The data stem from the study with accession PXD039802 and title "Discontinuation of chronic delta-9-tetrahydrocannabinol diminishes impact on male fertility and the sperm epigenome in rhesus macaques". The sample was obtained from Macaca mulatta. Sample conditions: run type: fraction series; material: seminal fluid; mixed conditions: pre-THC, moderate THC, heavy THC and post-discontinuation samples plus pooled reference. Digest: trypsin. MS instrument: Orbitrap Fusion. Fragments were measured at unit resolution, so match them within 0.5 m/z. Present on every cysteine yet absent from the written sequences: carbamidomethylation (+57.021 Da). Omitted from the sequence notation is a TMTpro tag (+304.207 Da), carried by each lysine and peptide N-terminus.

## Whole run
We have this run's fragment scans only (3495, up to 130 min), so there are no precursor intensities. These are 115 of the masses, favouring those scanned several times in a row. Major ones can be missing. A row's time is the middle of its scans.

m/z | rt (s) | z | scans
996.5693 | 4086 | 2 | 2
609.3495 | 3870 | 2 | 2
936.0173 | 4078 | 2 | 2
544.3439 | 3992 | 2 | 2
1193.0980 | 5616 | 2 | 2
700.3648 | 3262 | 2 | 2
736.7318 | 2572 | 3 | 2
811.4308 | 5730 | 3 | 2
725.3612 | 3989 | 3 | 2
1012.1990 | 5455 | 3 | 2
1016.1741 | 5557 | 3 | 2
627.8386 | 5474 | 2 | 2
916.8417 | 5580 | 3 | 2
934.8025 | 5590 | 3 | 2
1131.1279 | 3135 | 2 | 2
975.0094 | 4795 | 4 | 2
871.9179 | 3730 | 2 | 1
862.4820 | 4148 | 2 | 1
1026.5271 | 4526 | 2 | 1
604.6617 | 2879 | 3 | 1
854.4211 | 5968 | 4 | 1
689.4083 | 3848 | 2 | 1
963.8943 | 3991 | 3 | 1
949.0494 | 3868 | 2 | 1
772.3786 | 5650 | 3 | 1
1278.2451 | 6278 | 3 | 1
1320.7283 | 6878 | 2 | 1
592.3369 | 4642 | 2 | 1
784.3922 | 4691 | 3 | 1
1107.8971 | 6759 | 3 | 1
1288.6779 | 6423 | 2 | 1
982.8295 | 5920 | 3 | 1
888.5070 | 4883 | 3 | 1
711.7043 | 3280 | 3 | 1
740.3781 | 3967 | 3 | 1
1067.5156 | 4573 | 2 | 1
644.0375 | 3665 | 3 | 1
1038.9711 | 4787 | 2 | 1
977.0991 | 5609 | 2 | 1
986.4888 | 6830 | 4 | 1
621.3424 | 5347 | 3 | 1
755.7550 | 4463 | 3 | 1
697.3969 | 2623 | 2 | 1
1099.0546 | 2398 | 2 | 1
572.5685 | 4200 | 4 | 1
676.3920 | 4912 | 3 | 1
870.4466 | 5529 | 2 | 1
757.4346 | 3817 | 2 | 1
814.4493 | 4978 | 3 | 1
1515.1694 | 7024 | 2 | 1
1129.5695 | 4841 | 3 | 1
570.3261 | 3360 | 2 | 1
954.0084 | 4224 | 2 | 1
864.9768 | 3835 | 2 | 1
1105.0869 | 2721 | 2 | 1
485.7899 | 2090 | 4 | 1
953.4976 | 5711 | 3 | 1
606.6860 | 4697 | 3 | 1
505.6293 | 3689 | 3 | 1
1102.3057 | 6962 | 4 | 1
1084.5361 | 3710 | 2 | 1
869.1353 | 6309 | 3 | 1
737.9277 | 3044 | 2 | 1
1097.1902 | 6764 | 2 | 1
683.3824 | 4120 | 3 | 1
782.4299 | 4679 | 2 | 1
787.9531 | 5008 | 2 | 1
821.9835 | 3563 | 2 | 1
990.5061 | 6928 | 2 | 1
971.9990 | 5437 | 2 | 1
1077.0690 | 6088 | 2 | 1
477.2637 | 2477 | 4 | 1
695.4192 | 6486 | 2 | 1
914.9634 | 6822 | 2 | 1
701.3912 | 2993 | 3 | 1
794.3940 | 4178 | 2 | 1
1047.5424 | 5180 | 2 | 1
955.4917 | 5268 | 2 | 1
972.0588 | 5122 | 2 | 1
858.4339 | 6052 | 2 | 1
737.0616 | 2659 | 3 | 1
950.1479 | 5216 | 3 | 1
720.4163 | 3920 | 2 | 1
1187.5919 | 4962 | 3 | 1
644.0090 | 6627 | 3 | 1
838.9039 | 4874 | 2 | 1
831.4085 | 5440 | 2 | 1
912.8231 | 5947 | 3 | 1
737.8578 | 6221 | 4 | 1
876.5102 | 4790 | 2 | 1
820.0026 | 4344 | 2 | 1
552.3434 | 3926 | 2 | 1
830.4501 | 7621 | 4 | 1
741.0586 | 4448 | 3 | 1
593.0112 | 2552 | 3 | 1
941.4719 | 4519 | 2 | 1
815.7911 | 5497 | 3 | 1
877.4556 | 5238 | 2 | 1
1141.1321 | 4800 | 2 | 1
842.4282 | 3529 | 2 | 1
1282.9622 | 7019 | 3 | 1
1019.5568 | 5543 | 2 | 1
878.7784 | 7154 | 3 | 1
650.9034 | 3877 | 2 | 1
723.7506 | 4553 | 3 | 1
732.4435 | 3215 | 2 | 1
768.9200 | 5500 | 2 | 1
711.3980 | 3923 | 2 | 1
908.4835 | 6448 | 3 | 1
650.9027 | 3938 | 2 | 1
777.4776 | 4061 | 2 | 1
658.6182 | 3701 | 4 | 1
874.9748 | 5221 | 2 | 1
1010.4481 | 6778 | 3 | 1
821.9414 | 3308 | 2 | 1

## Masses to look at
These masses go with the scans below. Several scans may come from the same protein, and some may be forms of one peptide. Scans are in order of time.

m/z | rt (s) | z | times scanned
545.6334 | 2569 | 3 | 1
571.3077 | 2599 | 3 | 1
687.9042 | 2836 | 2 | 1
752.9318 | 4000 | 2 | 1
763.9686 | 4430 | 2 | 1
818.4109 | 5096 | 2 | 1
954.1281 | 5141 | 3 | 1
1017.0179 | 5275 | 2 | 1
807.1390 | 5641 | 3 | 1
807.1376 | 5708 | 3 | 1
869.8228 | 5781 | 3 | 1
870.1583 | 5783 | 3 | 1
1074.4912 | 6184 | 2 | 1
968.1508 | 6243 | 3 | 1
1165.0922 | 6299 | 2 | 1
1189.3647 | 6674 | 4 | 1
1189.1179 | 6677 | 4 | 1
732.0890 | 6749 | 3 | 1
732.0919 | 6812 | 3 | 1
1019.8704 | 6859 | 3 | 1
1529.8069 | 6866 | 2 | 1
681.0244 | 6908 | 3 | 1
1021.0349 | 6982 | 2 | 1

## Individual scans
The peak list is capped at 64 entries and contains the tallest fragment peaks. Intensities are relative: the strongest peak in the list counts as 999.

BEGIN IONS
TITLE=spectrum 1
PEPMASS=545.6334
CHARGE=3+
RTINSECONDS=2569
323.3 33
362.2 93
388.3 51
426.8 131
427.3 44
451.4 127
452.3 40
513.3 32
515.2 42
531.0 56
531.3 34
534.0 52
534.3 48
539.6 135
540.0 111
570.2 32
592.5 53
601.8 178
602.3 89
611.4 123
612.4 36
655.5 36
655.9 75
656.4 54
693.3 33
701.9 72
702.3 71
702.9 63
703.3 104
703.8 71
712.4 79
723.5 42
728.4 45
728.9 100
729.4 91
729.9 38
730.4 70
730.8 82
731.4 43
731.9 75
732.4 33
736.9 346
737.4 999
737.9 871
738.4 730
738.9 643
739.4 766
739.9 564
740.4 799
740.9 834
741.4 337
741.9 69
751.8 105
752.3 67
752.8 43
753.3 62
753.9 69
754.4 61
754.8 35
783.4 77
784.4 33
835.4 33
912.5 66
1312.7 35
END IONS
Possible peptides:
1. FRDEATCK: very likely
From: Epidermal growth factor receptor (EGFR, P55245)
Matched peaks: parent-H2O^3 (539.6); b4^2 (426.8); y1 (451.4); y2 (611.4); b3^2 (362.2); y3 (712.4); y4 (783.4); y5 (912.5); y7^2 (592.5); b3 (723.5); y2 iso1 (612.4); y4 iso1 (784.4)

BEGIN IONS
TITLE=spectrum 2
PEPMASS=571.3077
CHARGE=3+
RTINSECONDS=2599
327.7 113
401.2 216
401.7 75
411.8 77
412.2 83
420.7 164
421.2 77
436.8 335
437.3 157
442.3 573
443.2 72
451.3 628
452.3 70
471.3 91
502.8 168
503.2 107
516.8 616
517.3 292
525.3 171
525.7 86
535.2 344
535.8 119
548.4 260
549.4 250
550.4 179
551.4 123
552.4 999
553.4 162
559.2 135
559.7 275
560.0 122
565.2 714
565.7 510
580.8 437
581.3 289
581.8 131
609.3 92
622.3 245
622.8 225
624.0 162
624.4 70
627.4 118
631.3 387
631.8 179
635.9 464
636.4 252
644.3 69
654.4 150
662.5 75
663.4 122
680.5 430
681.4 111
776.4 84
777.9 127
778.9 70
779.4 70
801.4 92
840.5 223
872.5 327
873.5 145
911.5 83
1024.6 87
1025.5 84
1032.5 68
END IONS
Possible peptides:
1. HPDFACQTK: near certain
From: UPAR/Ly6 domain-containing protein (A0A5F8AFE9)
Matched peaks: y2 (552.4); y1 (451.3); b6^2 (516.8); b1 (442.3); parent-H2O^3 (565.7); y8^2 (635.9); b7^2 (580.8); y3 (680.5); b8^2 (631.3); b5^2 (436.8); b5 (872.5); b8-H2O^2 (622.3); y4 (840.5); b4^2 (401.2); y4^2 (420.7); y2 iso1 (553.4); b3 (654.4); b5 iso1 (873.5); y3-NH3 (663.4); b3^2 (327.7); y3 iso1 (681.4); b4 (801.4); y5 (911.5); y4-H2O^2 (411.8); y3-H2O (662.5); b1 iso1 (443.2); y1 iso1 (452.3); b6 (1032.5)

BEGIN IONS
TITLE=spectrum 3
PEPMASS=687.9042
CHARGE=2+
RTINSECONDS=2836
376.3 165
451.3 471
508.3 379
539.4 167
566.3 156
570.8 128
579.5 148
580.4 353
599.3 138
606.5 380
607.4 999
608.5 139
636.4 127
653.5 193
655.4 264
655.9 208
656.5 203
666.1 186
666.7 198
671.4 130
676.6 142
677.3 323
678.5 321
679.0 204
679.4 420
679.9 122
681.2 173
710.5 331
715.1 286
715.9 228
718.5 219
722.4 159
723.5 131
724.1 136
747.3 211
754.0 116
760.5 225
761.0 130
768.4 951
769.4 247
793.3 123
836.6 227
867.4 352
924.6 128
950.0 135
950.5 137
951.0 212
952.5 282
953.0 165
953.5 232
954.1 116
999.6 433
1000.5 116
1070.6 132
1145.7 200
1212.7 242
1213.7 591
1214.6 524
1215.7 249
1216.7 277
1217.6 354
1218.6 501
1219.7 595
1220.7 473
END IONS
Possible peptides:
1. AYNDVGK: very likely
From: Mast/stem cell growth factor receptor (KIT, F6V858)
Matched peaks: y3 (607.4); b4 (768.4); y1 (451.3); y6 (999.6); parent-H2O^2 (679.4); y2 (508.3); b5 (867.4); b4 iso1 (769.4); y5 (836.6); b3 (653.5); b2 (539.4); b1 (376.3); y4 (722.4); y3 iso1 (608.5); b6 (924.6); b3-NH3 (636.4); y6 iso1 (1000.5)

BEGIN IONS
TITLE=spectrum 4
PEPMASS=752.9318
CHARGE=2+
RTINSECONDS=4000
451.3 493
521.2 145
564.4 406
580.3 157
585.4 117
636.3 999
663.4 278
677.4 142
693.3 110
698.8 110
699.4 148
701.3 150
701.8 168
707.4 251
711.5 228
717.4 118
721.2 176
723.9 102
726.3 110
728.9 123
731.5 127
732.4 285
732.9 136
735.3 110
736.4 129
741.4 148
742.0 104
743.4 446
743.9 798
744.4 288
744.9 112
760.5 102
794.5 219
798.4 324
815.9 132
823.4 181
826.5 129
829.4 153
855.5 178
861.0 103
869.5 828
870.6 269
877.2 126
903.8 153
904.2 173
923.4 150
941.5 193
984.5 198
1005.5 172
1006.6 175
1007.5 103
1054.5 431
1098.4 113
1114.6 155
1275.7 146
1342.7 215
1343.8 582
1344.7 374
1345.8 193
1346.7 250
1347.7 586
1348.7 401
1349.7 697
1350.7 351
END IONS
Possible peptides:
1. SEDASFLK: near certain
From: Complement C8 alpha chain (C8A, F6U5Q9)
Matched peaks: b3 (636.3); y5 (869.5); parent-H2O^2 (743.9); y1 (451.3); b7 (1054.5); y2 (564.4); y4 (798.4); y5 iso1 (870.6); b4 (707.4); y3 (711.5); b5 (794.5); y6 (984.5); b6 (941.5); b6-H2O (923.4); b2 (521.2)

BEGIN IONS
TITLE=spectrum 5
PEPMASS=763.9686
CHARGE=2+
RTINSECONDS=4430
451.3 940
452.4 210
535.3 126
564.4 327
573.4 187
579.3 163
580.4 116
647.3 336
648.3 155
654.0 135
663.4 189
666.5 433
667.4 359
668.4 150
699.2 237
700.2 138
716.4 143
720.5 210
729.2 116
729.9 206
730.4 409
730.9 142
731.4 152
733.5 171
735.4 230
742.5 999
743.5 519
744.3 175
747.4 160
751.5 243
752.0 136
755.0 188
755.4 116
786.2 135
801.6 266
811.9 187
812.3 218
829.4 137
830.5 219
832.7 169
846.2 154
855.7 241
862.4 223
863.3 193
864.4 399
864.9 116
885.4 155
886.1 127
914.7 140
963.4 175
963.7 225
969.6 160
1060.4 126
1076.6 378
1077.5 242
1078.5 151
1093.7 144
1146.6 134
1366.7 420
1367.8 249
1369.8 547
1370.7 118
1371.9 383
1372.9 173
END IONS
Possible peptides:
1. ETSLEVLK: near certain
From: Maestro heat like repeat family member 2B (MROH2B, F6SLI3)
Matched peaks: y1 (451.3); b5 (864.4); b7 (1076.6); y2 (564.4); b7 iso1 (1077.5); b4 (735.4); y1 iso1 (452.4); y3 (663.4); parent-H2O^2 (755.0); y7 (1093.7); b2 (535.3)

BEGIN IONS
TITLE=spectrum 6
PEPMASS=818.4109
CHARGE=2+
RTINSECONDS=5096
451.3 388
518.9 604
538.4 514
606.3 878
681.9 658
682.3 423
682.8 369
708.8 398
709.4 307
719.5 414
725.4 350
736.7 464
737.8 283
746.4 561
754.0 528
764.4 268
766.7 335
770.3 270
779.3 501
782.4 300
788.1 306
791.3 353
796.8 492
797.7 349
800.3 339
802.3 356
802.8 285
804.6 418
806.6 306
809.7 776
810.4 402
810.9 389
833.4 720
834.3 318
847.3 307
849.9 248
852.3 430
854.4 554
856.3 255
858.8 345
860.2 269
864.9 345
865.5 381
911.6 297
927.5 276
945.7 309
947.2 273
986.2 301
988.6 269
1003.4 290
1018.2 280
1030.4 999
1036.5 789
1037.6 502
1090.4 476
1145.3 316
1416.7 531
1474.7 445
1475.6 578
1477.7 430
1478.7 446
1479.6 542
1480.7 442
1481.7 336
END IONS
Possible peptides:
1. GEDLFFNYGNR: very likely
From: Macrophage mannose receptor 1 (MRC1, A0A5F7ZG21)
Matched peaks: y8 (1030.4); b3 (606.3); parent-H2O^2 (809.7); b4 (719.5); y9 (1145.3); y6 (770.3)

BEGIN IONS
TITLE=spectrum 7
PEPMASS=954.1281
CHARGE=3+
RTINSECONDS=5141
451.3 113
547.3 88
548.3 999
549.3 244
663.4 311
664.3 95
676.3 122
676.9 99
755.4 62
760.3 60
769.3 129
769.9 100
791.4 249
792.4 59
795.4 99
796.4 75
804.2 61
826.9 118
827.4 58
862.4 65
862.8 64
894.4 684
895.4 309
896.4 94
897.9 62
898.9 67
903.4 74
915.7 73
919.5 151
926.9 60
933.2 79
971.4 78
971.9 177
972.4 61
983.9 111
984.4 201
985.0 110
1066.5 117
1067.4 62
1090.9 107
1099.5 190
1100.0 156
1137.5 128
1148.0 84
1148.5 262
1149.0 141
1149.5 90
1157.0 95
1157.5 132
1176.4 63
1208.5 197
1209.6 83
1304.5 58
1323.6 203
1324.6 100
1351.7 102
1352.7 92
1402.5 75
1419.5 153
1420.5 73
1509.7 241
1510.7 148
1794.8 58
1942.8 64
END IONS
Possible peptides:
1. CCGLVN[Deamidated]GAADWGNNFQQDPK: toss-up
From: Tetraspanin-8 (TSPAN8, A0A5F8A730), if the peptide is right
Matched peaks: y2 (548.3); b5 (894.4); y3 (663.4); b5 iso1 (895.4); y4 (791.4); y2 iso1 (549.3); b11 (1509.7); b10 (1323.6); y15^2 (984.4); b9 (1208.5); b17^2 (1099.5); y5 (919.5); b11 iso1 (1510.7); b18^2 (1157.5); y10^2 (769.3); b8 (1137.5); y9^2 (676.3); y11^2 (826.9); y6 (1066.5); y1 (451.3); y9 (1351.7); b10 iso1 (1324.6); b4 (795.4); y3 iso1 (664.3); y9 iso1 (1352.7); b18-H2O^2 (1148.0); b9 iso1 (1209.6); b15^2 (971.4); y12^2 (862.4); y6 iso1 (1067.4); b11^2 (755.4); y10-H2O^2 (760.3); y14^2 (926.9); y4 iso1 (792.4)

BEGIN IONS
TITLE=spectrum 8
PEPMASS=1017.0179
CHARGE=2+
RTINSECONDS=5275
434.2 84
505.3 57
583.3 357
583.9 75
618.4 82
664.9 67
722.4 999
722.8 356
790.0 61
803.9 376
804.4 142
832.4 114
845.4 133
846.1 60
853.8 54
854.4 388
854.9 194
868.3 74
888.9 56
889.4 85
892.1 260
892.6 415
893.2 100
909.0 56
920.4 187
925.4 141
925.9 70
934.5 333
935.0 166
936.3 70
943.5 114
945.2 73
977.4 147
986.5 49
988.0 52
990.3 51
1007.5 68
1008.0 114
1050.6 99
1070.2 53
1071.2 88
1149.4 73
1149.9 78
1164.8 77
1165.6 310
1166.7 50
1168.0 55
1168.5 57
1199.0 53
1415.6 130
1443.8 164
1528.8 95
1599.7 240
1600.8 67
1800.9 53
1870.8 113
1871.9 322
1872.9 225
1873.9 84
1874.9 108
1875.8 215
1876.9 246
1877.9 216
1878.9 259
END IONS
Possible peptides:
1. EALKDYDYTCF: near certain
From: Beta-1,4-galactosyltransferase (B4GALT1, F6WPI5)
Matched peaks: b7^2 (722.4); b9^2 (854.4); b8^2 (803.9); b5^2 (583.3); b10^2 (934.5); b5 (1165.6); y10 (1599.7); b7 (1443.8); y8 (1415.6); parent-H2O^2 (1008.0); b4 (1050.6); y9 (1528.8); b1 (434.2); b3 (618.4); y6 (868.3); y10 iso1 (1600.8); b6^2 (664.9); b2 (505.3); b5 iso1 (1166.7)

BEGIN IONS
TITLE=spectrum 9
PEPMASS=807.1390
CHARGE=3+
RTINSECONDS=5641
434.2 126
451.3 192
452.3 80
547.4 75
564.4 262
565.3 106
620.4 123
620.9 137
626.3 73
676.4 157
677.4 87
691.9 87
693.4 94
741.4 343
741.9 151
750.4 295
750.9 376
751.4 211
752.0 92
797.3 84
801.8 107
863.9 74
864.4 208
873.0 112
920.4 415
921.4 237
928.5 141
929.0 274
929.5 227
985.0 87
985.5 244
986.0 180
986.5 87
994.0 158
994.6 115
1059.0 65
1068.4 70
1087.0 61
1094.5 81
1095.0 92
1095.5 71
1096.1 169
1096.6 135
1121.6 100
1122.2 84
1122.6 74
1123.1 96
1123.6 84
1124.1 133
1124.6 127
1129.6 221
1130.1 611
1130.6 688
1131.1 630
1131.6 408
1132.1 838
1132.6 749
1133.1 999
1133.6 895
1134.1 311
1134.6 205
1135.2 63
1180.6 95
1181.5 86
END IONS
Possible peptides:
1. ELEEDFIKNELK: near certain
From: Coactosin-like protein (COTL1, F7F1L7)
Matched peaks: b5 (920.4); y7^2 (750.9); y2 (564.4); b5 iso1 (921.4); y1 (451.3); y11^2 (994.0); b3 (676.4); b1 (434.2); y5^2 (620.4); y9^2 (873.0); y2 iso1 (565.3); b7 (1180.6); y3 (693.4); b3 iso1 (677.4); b7 iso1 (1181.5); y1 iso1 (452.3)

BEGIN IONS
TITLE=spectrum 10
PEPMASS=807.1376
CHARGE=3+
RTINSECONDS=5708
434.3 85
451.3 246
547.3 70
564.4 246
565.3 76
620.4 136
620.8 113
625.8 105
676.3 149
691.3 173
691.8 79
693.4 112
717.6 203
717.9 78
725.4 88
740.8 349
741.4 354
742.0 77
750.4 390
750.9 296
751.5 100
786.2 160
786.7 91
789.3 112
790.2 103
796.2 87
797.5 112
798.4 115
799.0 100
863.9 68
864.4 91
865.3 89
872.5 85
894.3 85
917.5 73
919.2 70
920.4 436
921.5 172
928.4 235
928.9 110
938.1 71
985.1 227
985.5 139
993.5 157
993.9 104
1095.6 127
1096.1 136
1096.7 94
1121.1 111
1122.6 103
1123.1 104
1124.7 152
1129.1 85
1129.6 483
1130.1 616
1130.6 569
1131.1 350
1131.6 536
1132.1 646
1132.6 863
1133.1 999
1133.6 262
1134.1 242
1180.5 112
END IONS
The same precursor as scan 9. The peaks in common include that scan's b5, b7, y1, y2, y3, y7^2, y9^2 and y11^2.
Possible peptides:
1. ELEEDFIKNELK: near certain
From: Coactosin-like protein (COTL1, F7F1L7)
Matched peaks: b5 (920.4); y7^2 (750.4); y2 (564.4); y1 (451.3); b5 iso1 (921.5); y11^2 (993.5); b3 (676.3); b7 (1180.5); y3 (693.4); b1 or y1-NH3 (434.3); y9^2 (872.5); y2 iso1 (565.3); b2 (547.3)

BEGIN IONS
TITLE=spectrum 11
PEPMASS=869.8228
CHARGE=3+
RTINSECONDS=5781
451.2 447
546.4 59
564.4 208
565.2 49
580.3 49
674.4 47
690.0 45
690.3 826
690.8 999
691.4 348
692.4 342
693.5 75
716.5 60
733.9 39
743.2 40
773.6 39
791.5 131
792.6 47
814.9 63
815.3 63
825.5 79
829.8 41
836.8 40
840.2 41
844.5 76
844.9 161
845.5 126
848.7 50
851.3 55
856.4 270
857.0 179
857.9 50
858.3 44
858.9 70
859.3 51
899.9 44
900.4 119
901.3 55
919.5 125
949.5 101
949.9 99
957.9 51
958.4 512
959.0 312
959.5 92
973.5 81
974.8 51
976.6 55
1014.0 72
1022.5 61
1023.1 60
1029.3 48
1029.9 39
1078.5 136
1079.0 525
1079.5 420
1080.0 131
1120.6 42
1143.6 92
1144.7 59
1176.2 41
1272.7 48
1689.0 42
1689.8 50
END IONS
Possible peptides:
1. LQGLQEGLESDDVQVQIK: near certain
From: Maestro heat like repeat family member 2B (MROH2B, F6SLI3)
Matched peaks: b17^2 (1079.0); b15^2 (958.4); y1 (451.2); y3 (692.4); y2 (564.4); b13^2 (844.9); y4 (791.5); y5 (919.5); b15-H2O^2 (949.5); b8 (1143.6); b6 (973.5); b5 (844.5); y3 iso1 (693.5); b4 (716.5); b8 iso1 (1144.7); y2 iso1 (565.2); b9 (1272.7); y4 iso1 (792.6); y3-H2O (674.4); b14-H2O^2 (899.9)

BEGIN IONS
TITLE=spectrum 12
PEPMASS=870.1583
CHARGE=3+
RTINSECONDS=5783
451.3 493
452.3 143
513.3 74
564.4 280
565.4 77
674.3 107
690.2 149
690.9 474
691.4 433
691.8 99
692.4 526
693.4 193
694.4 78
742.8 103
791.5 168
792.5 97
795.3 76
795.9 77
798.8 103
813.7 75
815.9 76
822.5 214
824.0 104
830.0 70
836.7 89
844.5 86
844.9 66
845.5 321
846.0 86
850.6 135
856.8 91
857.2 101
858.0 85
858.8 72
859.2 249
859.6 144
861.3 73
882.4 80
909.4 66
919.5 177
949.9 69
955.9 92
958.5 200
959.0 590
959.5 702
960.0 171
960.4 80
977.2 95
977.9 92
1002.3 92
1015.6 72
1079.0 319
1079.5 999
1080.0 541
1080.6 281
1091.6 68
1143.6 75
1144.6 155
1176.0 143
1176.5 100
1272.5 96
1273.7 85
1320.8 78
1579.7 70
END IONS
Possible peptides:
1. LQGLQEGLESDDVQVQIK isolated at M+1: very likely
From: Maestro heat like repeat family member 2B (MROH2B, F6SLI3)
Matched peaks: b17^2 (1079.5); b15^2 (959.0); y3 (692.4); y1 (451.3); y2 (564.4); y3 iso1 (693.4); y5 (919.5); y4 (791.5); y1 iso1 (452.3); y4 iso1 (792.5); b5 (844.5); y13^2 (882.4); y2 iso1 (565.4); b12^2 (795.3); b8 (1143.6); b14^2 (909.4); b13^2 (844.9)

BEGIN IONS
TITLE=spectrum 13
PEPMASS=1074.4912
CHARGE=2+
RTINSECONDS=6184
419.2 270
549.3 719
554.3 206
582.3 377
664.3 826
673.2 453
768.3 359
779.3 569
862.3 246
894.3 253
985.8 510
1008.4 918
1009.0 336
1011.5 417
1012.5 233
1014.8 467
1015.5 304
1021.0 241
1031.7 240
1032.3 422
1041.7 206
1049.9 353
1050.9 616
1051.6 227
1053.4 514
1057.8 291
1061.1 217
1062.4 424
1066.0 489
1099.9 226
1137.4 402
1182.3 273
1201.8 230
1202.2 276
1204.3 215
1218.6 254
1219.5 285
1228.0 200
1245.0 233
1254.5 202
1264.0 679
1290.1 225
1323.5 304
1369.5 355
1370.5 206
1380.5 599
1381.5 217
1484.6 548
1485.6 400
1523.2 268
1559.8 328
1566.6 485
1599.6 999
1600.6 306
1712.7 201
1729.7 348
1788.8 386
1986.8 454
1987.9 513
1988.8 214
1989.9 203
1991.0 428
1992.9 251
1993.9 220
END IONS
Possible peptides:
1. NYWGWGGEDDDIFNR: near certain
From: Beta-1,4-galactosyltransferase (B4GALT1, F6WPI5)
Matched peaks: b11 (1599.6); y5 (664.3); y4 (549.3); y12 (1380.5); y6 (779.3); b10 (1484.6); y13 (1566.6); b5 (1011.5); y10 (1137.4); b10 iso1 (1485.6); b2 (582.3); b3 (768.3); b9 (1369.5); y14 (1729.7); b11 iso1 (1600.6); y11 (1323.5); b1 (419.2); y7 (894.3); b5 iso1 (1012.5); b6-NH3 (1051.6); y12 iso1 (1381.5); a2 (554.3); b9 iso1 (1370.5); b8 (1254.5); b12 (1712.7)

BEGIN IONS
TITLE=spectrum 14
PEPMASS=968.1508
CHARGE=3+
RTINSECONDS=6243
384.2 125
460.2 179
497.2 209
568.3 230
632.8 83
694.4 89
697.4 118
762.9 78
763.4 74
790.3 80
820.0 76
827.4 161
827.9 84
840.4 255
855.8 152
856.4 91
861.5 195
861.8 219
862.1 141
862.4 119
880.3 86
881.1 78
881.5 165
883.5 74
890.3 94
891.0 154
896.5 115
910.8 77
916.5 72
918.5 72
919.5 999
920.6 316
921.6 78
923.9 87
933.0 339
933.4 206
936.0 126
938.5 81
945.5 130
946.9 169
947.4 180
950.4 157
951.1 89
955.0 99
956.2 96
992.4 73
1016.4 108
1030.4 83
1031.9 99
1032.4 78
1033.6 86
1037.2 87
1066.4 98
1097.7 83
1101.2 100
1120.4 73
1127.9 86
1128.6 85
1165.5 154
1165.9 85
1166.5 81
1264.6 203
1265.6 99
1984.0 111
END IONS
Possible peptides:
1. YEGWPEVVEMEGCIPQKQD: very likely
From: FAM3 metabolism regulating signaling molecule C (FAM3C, A0A5K1U705)
Matched peaks: y5 (919.5); y5 iso1 (920.6); b4 (840.4); b8 (1264.6); b11^2 (827.4); b7 (1165.5); b12^2 (855.8); b13^2 (936.0); b9^2 (697.4); b14 (1984.0); y15^2 or b15-H2O^2 (1031.9); b8 iso1 (1265.6); b6 (1066.4); y3 (694.4); b10^2 (762.9); y11^2 (820.0); b14^2 (992.4)

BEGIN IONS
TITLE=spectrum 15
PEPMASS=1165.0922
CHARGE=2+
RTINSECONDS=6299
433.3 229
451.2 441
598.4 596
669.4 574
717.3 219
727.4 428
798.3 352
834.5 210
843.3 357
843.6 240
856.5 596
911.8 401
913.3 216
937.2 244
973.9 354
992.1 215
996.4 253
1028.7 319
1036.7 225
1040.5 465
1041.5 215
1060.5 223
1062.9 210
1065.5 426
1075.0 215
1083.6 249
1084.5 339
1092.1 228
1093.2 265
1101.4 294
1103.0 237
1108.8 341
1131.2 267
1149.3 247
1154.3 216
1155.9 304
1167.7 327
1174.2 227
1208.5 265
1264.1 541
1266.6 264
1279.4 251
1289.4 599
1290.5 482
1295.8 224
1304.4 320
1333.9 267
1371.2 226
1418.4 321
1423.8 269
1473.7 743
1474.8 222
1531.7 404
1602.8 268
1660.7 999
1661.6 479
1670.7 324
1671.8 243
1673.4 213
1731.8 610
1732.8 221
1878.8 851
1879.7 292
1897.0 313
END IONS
Possible peptides:
1. QYMEGFNDELEAFK: near certain
From: Hsp90 co-chaperone Cdc37 (CDC37, A0A5F7ZMB1)
Matched peaks: b11 (1660.7); b13 (1878.8); y10 (1473.7); b12 (1731.8); b8 (1289.4); y2 (598.4); b4 (856.5); y3 (669.4); b8 iso1 (1290.5); b11 iso1 (1661.6); y6 (1040.5); y1 (451.2); b3 (727.4); b10 (1531.7); y5 (911.8); y4 (798.3); b9 (1418.4); y13 (1897.0); b13 iso1 (1879.7); y11 (1602.8); b1 (433.3); b6 (1060.5); y10 iso1 (1474.8); b12 iso1 (1732.8); b5 (913.3); y6 iso1 (1041.5)

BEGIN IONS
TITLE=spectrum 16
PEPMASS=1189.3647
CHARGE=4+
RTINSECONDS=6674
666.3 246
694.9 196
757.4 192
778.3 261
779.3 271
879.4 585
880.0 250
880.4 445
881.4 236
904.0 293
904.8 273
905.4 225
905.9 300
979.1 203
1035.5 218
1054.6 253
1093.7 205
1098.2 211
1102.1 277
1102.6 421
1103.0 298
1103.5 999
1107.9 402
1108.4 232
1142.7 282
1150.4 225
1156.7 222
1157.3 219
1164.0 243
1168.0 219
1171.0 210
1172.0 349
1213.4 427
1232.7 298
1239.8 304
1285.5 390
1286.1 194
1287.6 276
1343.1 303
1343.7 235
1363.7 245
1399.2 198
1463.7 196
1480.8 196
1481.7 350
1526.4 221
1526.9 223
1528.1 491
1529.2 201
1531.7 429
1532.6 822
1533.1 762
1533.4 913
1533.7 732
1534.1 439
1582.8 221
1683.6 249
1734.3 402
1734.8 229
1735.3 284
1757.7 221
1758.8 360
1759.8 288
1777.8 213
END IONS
Possible peptides:
1. KTFSQSPQ[Deamidated]GEEELDVEFLMEETSDRPENLITNK: toss-up
2. KTFSQSPQGEEELDVEFLMEETSDRPENLITNK isolated at M+1: long shot
3. KTFSQ[Deamidated]SPQGEEELDVEFLMEETSDRPENLITNK: long shot
From: Phospholipase A2 (PLA2G4D, A0A1D5R1B7), if the peptide is right
Matched peaks under the best match: b21^2 (1532.6); y23^2 (1528.1); y27^2 (1734.3); y19^2 (1285.5); y20^2 (1343.1); y8 (1232.7); b6 (1287.6); y4 (779.3); b4-H2O (1054.6); y3 (666.3); y27^3 (1156.7); b22^2 (1582.8); y28^2 (1777.8); y17^2 (1171.0); b14^2 (1093.7); y21^2 (1399.2); y22^2 (1463.7); b8^2 (757.4)

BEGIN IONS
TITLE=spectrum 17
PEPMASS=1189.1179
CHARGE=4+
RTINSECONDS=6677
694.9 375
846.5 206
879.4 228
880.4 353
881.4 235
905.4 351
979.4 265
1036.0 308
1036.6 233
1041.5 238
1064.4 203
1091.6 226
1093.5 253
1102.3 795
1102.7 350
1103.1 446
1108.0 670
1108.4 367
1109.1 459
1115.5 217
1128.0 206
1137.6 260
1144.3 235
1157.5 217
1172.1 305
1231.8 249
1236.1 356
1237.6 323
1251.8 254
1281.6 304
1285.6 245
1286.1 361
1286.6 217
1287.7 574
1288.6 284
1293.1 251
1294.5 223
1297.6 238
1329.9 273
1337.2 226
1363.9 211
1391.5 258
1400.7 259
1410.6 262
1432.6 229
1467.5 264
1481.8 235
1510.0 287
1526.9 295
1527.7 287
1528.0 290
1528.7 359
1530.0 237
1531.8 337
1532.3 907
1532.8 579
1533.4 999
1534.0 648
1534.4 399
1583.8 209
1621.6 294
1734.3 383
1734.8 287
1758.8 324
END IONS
Possible peptides:
1. KTFSQSPQGEEELDVEFLMEETSDRPENLITNK: very likely
From: Phospholipase A2 (PLA2G4D, A0A1D5R1B7)
Matched peaks: b6 (1287.7); y27^2 (1734.3); y9^2 (694.9); y23^2 (1528.7); y18^2 (1236.1); b21^2 (1531.8); y25^2 (1621.6); b6 iso1 (1288.6); b20^2 (1467.5); y19^2 (1285.6); b18^2 (1337.2); y24-H2O^2 (1583.8); y12^2 (846.5)

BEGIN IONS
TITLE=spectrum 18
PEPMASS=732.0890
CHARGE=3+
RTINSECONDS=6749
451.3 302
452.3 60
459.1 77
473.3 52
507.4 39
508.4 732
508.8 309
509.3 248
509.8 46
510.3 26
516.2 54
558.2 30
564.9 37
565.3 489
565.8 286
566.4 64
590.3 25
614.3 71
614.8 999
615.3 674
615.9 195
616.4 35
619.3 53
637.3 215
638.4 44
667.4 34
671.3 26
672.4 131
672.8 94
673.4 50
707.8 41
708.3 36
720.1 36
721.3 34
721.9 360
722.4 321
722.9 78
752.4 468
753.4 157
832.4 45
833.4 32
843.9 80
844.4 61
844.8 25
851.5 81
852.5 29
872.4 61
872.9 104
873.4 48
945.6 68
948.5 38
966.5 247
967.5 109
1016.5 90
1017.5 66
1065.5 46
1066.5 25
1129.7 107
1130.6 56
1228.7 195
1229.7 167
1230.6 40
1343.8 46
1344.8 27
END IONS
Possible peptides:
1. GLIDELALVDVDEGK: near certain
From: L-lactate dehydrogenase (LDHAL6B, A0A5F7ZWT5)
Matched peaks: b9^2 (614.8); y2 (508.4); b8^2 (565.3); y4 (752.4); b11^2 (721.9); b7^2 (508.8); y1 (451.3); y6 (966.5); y3 (637.3); b9 (1228.7); b9 iso1 (1229.7); y4 iso1 (753.4); b10^2 (672.4); y6 iso1 (967.5); b8 (1129.7); b14^2 (872.9); b7 (1016.5); y5 (851.5); b6 (945.6); b7 iso1 (1017.5); y1 iso1 (452.3); b8 iso1 (1130.6); y3-H2O (619.3); y7 (1065.5); b10 (1343.8); b5 (832.4); y3 iso1 (638.4); y6-H2O (948.5); y5 iso1 (852.5); y7 iso1 (1066.5)

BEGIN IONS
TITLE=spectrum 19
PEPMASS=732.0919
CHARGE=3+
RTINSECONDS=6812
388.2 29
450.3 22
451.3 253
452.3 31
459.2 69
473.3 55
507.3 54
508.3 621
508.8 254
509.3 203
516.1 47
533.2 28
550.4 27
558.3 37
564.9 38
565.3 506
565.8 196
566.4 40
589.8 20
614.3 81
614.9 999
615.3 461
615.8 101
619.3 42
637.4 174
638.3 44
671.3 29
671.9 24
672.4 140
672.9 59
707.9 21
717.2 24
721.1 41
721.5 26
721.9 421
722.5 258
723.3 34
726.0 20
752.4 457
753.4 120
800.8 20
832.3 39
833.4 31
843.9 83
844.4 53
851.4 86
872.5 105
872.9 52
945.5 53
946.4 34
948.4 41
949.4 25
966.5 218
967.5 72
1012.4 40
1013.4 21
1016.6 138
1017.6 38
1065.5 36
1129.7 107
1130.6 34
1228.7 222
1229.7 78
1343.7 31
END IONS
Same precursor as scan 18. Recurring here: scan 18's b14^2, y1, y2, y3, y4, y5, y6 and y7.
Possible peptides:
1. GLIDELALVDVDEGK: near certain
From: L-lactate dehydrogenase (LDHAL6B, A0A5F7ZWT5)
Matched peaks: b9^2 (614.9); y2 (508.3); b8^2 (565.3); y4 (752.4); b11^2 (721.9); b7^2 (508.8); y1 (451.3); b9 (1228.7); y6 (966.5); y3 (637.4); b10^2 (672.4); b7 (1016.6); y4 iso1 (753.4); b8 (1129.7); b14^2 (872.5); y5 (851.4); b13^2 (843.9); b9 iso1 (1229.7); y6 iso1 (967.5); b6 (945.5); y3 iso1 (638.3); y3-H2O (619.3); y6-H2O (948.4); b5 (832.3); b7 iso1 (1017.6); y7 (1065.5); b6 iso1 (946.4); b8 iso1 (1130.6); y1 iso1 (452.3); b10 (1343.7); y7^2 (533.2); y6-H2O iso1 (949.4); y8^2 (589.8)

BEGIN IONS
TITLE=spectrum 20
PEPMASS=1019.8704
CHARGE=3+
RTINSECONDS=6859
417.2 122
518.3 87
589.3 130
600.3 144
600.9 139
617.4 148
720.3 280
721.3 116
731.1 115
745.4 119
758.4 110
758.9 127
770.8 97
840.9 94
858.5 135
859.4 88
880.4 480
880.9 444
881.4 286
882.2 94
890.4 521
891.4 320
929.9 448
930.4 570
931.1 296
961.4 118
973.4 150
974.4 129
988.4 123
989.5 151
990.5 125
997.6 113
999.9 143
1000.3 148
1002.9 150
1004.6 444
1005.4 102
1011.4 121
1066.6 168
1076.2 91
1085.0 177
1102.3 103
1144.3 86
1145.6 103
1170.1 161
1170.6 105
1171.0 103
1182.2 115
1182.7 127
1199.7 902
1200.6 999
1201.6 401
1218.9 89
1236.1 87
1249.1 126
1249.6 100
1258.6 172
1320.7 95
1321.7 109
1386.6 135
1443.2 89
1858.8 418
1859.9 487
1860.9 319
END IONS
Possible peptides:
1. QALQLDGDLQEDEVPIVGIMATGGGAR: near certain
From: Phospholipase A2 (PLA2G4D, A0A1D5R1B7)
Matched peaks: y13 (1199.7); b14^2 (930.4); y10 (890.4); b14 iso1 (1859.9); b13^2 (880.4); b14 (1858.8); y10 iso1 (891.4); y8 (720.3); b17^2 (1085.0); b9 (1258.6); y11 (989.5); b6 (973.4); b3 (617.4); y13^2 or b3-NH3 (600.3); b5 (858.5); b10 (1386.6); y7 (589.3); y5 (417.2); b4 (745.4); y8 iso1 (721.3); b22^2 (1321.7); b8 (1145.6); b5 iso1 (859.4); y6 (518.3)

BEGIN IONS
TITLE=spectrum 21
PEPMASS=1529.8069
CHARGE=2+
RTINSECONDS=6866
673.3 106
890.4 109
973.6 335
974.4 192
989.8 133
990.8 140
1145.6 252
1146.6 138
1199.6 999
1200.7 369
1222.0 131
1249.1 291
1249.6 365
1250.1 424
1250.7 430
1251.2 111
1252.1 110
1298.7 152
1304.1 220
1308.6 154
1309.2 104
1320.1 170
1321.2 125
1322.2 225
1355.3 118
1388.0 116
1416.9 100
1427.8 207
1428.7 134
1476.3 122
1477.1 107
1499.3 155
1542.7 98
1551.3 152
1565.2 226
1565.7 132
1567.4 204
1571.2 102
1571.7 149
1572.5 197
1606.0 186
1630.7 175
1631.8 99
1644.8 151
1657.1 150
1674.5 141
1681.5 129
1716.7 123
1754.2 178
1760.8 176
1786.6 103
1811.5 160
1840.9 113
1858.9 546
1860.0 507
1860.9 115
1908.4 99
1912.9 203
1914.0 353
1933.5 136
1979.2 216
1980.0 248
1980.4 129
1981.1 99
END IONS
Possible peptides:
1. QALQLDGDLQEDEVPIVGIMATGGGAR isolated at M+1: very likely
From: Phospholipase A2 (PLA2G4D, A0A1D5R1B7)
Matched peaks: y13 (1199.6); b14 (1858.9); b14 iso1 (1860.0); y13 iso1 (1200.7); b6 (973.6); b8 (1145.6); y15 (1427.8); y19 (1912.9); b6 iso1 (974.4); b12 (1630.7); y14 (1298.7); b8 iso1 (1146.6); y15 iso1 (1428.7); b14-H2O (1840.9); y10 (890.4); b12 iso1 (1631.8); y16 (1542.7)

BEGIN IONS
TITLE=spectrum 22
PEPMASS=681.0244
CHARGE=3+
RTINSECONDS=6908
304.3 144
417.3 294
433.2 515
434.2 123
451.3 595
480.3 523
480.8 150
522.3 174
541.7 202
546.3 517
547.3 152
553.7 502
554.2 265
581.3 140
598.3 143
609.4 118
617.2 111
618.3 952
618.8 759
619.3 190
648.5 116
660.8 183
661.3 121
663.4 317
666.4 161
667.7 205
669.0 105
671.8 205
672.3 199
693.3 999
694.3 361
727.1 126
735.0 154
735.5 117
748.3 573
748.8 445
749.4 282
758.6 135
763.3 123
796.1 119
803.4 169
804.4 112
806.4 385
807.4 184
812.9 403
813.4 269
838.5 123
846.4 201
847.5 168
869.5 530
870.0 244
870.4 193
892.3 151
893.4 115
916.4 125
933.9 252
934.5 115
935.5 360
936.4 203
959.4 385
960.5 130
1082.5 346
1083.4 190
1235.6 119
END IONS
Possible peptides:
1. QPSNDLFEIFEIER: near certain
From: Nephronectin (NPNT, A0A1D5Q1N7)
Matched peaks: y5 (693.3); b8^2 (618.3); b10^2 (748.3); b12^2 (869.5); y4 (546.3); b1 (433.2); b7^2 (553.7); b11^2 (812.9); y6 (806.4); b6 (959.4); y5 iso1 (694.3); y7 (935.5); y8 (1082.5); y3 (417.3); b13^2 (933.9); y7 iso1 (936.4); y8^2 (541.7); b5 (846.4); y8 iso1 (1083.4); y6 iso1 (807.4); y4 iso1 (547.3); y2 (304.3); y9^2 (598.3); b6 iso1 (960.5); b1 iso1 (434.2); b8 (1235.6); b8-H2O^2 (609.4)

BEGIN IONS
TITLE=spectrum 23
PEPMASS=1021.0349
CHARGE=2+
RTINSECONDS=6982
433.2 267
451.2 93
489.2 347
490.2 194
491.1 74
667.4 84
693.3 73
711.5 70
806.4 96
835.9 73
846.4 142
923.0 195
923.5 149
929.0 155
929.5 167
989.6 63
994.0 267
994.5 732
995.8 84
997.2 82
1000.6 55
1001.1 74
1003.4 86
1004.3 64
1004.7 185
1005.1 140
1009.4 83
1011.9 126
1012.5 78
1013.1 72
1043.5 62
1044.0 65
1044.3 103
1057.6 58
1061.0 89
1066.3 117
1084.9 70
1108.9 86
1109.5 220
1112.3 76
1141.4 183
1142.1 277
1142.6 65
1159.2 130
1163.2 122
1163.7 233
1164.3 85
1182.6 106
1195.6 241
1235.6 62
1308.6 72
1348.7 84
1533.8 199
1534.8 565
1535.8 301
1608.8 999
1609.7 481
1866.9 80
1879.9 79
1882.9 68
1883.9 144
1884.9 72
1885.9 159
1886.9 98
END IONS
Same neutral mass as scan 22, at another charge. Recurring here: scan 22's b1, b5, b8, y5 and y6.
Possible peptides:
1. QPSNDLFEIFEIER: very likely
From: Nephronectin (NPNT, A0A1D5Q1N7)
Matched peaks: y13 (1608.8); y13 iso1 (1609.7); b1 (433.2); y9 (1195.6); b5 (846.4); parent-H2O^2 (1011.9); y6 (806.4); b9 (1348.7); b13 (1866.9); y5 (693.3); b8 (1235.6)

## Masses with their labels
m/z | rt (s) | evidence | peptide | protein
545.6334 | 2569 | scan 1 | FRDEATCK | EGFR
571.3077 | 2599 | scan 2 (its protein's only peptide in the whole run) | HPDFACQTK | UPAR/Ly6 domain-containing protein (A0A5F8AFE9) (rests on one peptide)
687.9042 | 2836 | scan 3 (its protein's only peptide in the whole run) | AYNDVGK | KIT (rests on one peptide)
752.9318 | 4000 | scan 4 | SEDASFLK | C8A
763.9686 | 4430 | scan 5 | ETSLEVLK | MROH2B
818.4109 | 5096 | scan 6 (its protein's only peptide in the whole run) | GEDLFFNYGNR | MRC1 (rests on one peptide)
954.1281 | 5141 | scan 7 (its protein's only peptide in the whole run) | CCGLVN[Deamidated]GAADWGNNFQQDPK (uncertain) | TSPAN8, if the peptide is right (rests on one peptide)
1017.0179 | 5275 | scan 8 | EALKDYDYTCF | B4GALT1
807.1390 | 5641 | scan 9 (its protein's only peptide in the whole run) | ELEEDFIKNELK | COTL1 (rests on one peptide)
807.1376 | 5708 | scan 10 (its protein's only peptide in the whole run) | ELEEDFIKNELK | COTL1 (rests on one peptide)
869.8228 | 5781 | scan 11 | LQGLQEGLESDDVQVQIK | MROH2B
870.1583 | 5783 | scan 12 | LQGLQEGLESDDVQVQIK isolated at M+1 | MROH2B
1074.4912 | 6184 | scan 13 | NYWGWGGEDDDIFNR | B4GALT1
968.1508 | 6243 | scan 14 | YEGWPEVVEMEGCIPQKQD | FAM3C
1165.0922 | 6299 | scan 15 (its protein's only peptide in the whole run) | QYMEGFNDELEAFK | CDC37 (rests on one peptide)
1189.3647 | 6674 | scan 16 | KTFSQSPQ[Deamidated]GEEELDVEFLMEETSDRPENLITNK (uncertain) | PLA2G4D, if the peptide is right
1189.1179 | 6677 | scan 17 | KTFSQSPQGEEELDVEFLMEETSDRPENLITNK | PLA2G4D
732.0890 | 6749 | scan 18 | GLIDELALVDVDEGK | LDHAL6B
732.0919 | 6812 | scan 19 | GLIDELALVDVDEGK | LDHAL6B
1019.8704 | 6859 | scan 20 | QALQLDGDLQEDEVPIVGIMATGGGAR | PLA2G4D
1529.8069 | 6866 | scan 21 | QALQLDGDLQEDEVPIVGIMATGGGAR isolated at M+1 | PLA2G4D
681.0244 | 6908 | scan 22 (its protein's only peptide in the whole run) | QPSNDLFEIFEIER | NPNT (rests on one peptide)
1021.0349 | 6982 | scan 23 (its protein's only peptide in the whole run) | QPSNDLFEIFEIER | NPNT (rests on one peptide)

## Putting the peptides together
- Scans 5, 11 and 12: 2 peptides of Maestro heat like repeat family member 2B (MROH2B, F6SLI3). These scans cover residues 430-437 and 970-987 of its 1583 residues.
- Scans 8 and 13: 2 peptides of Beta-1,4-galactosyltransferase (B4GALT1, F6WPI5). These scans cover residues 234-244 and 306-320 of its 398 residues.
- Scans 17, 20 and 21: 2 peptides of Phospholipase A2 (PLA2G4D, A0A1D5R1B7). These scans cover residues 127-159 and 311-337 of its 822 residues. Scan 16 may belong here too.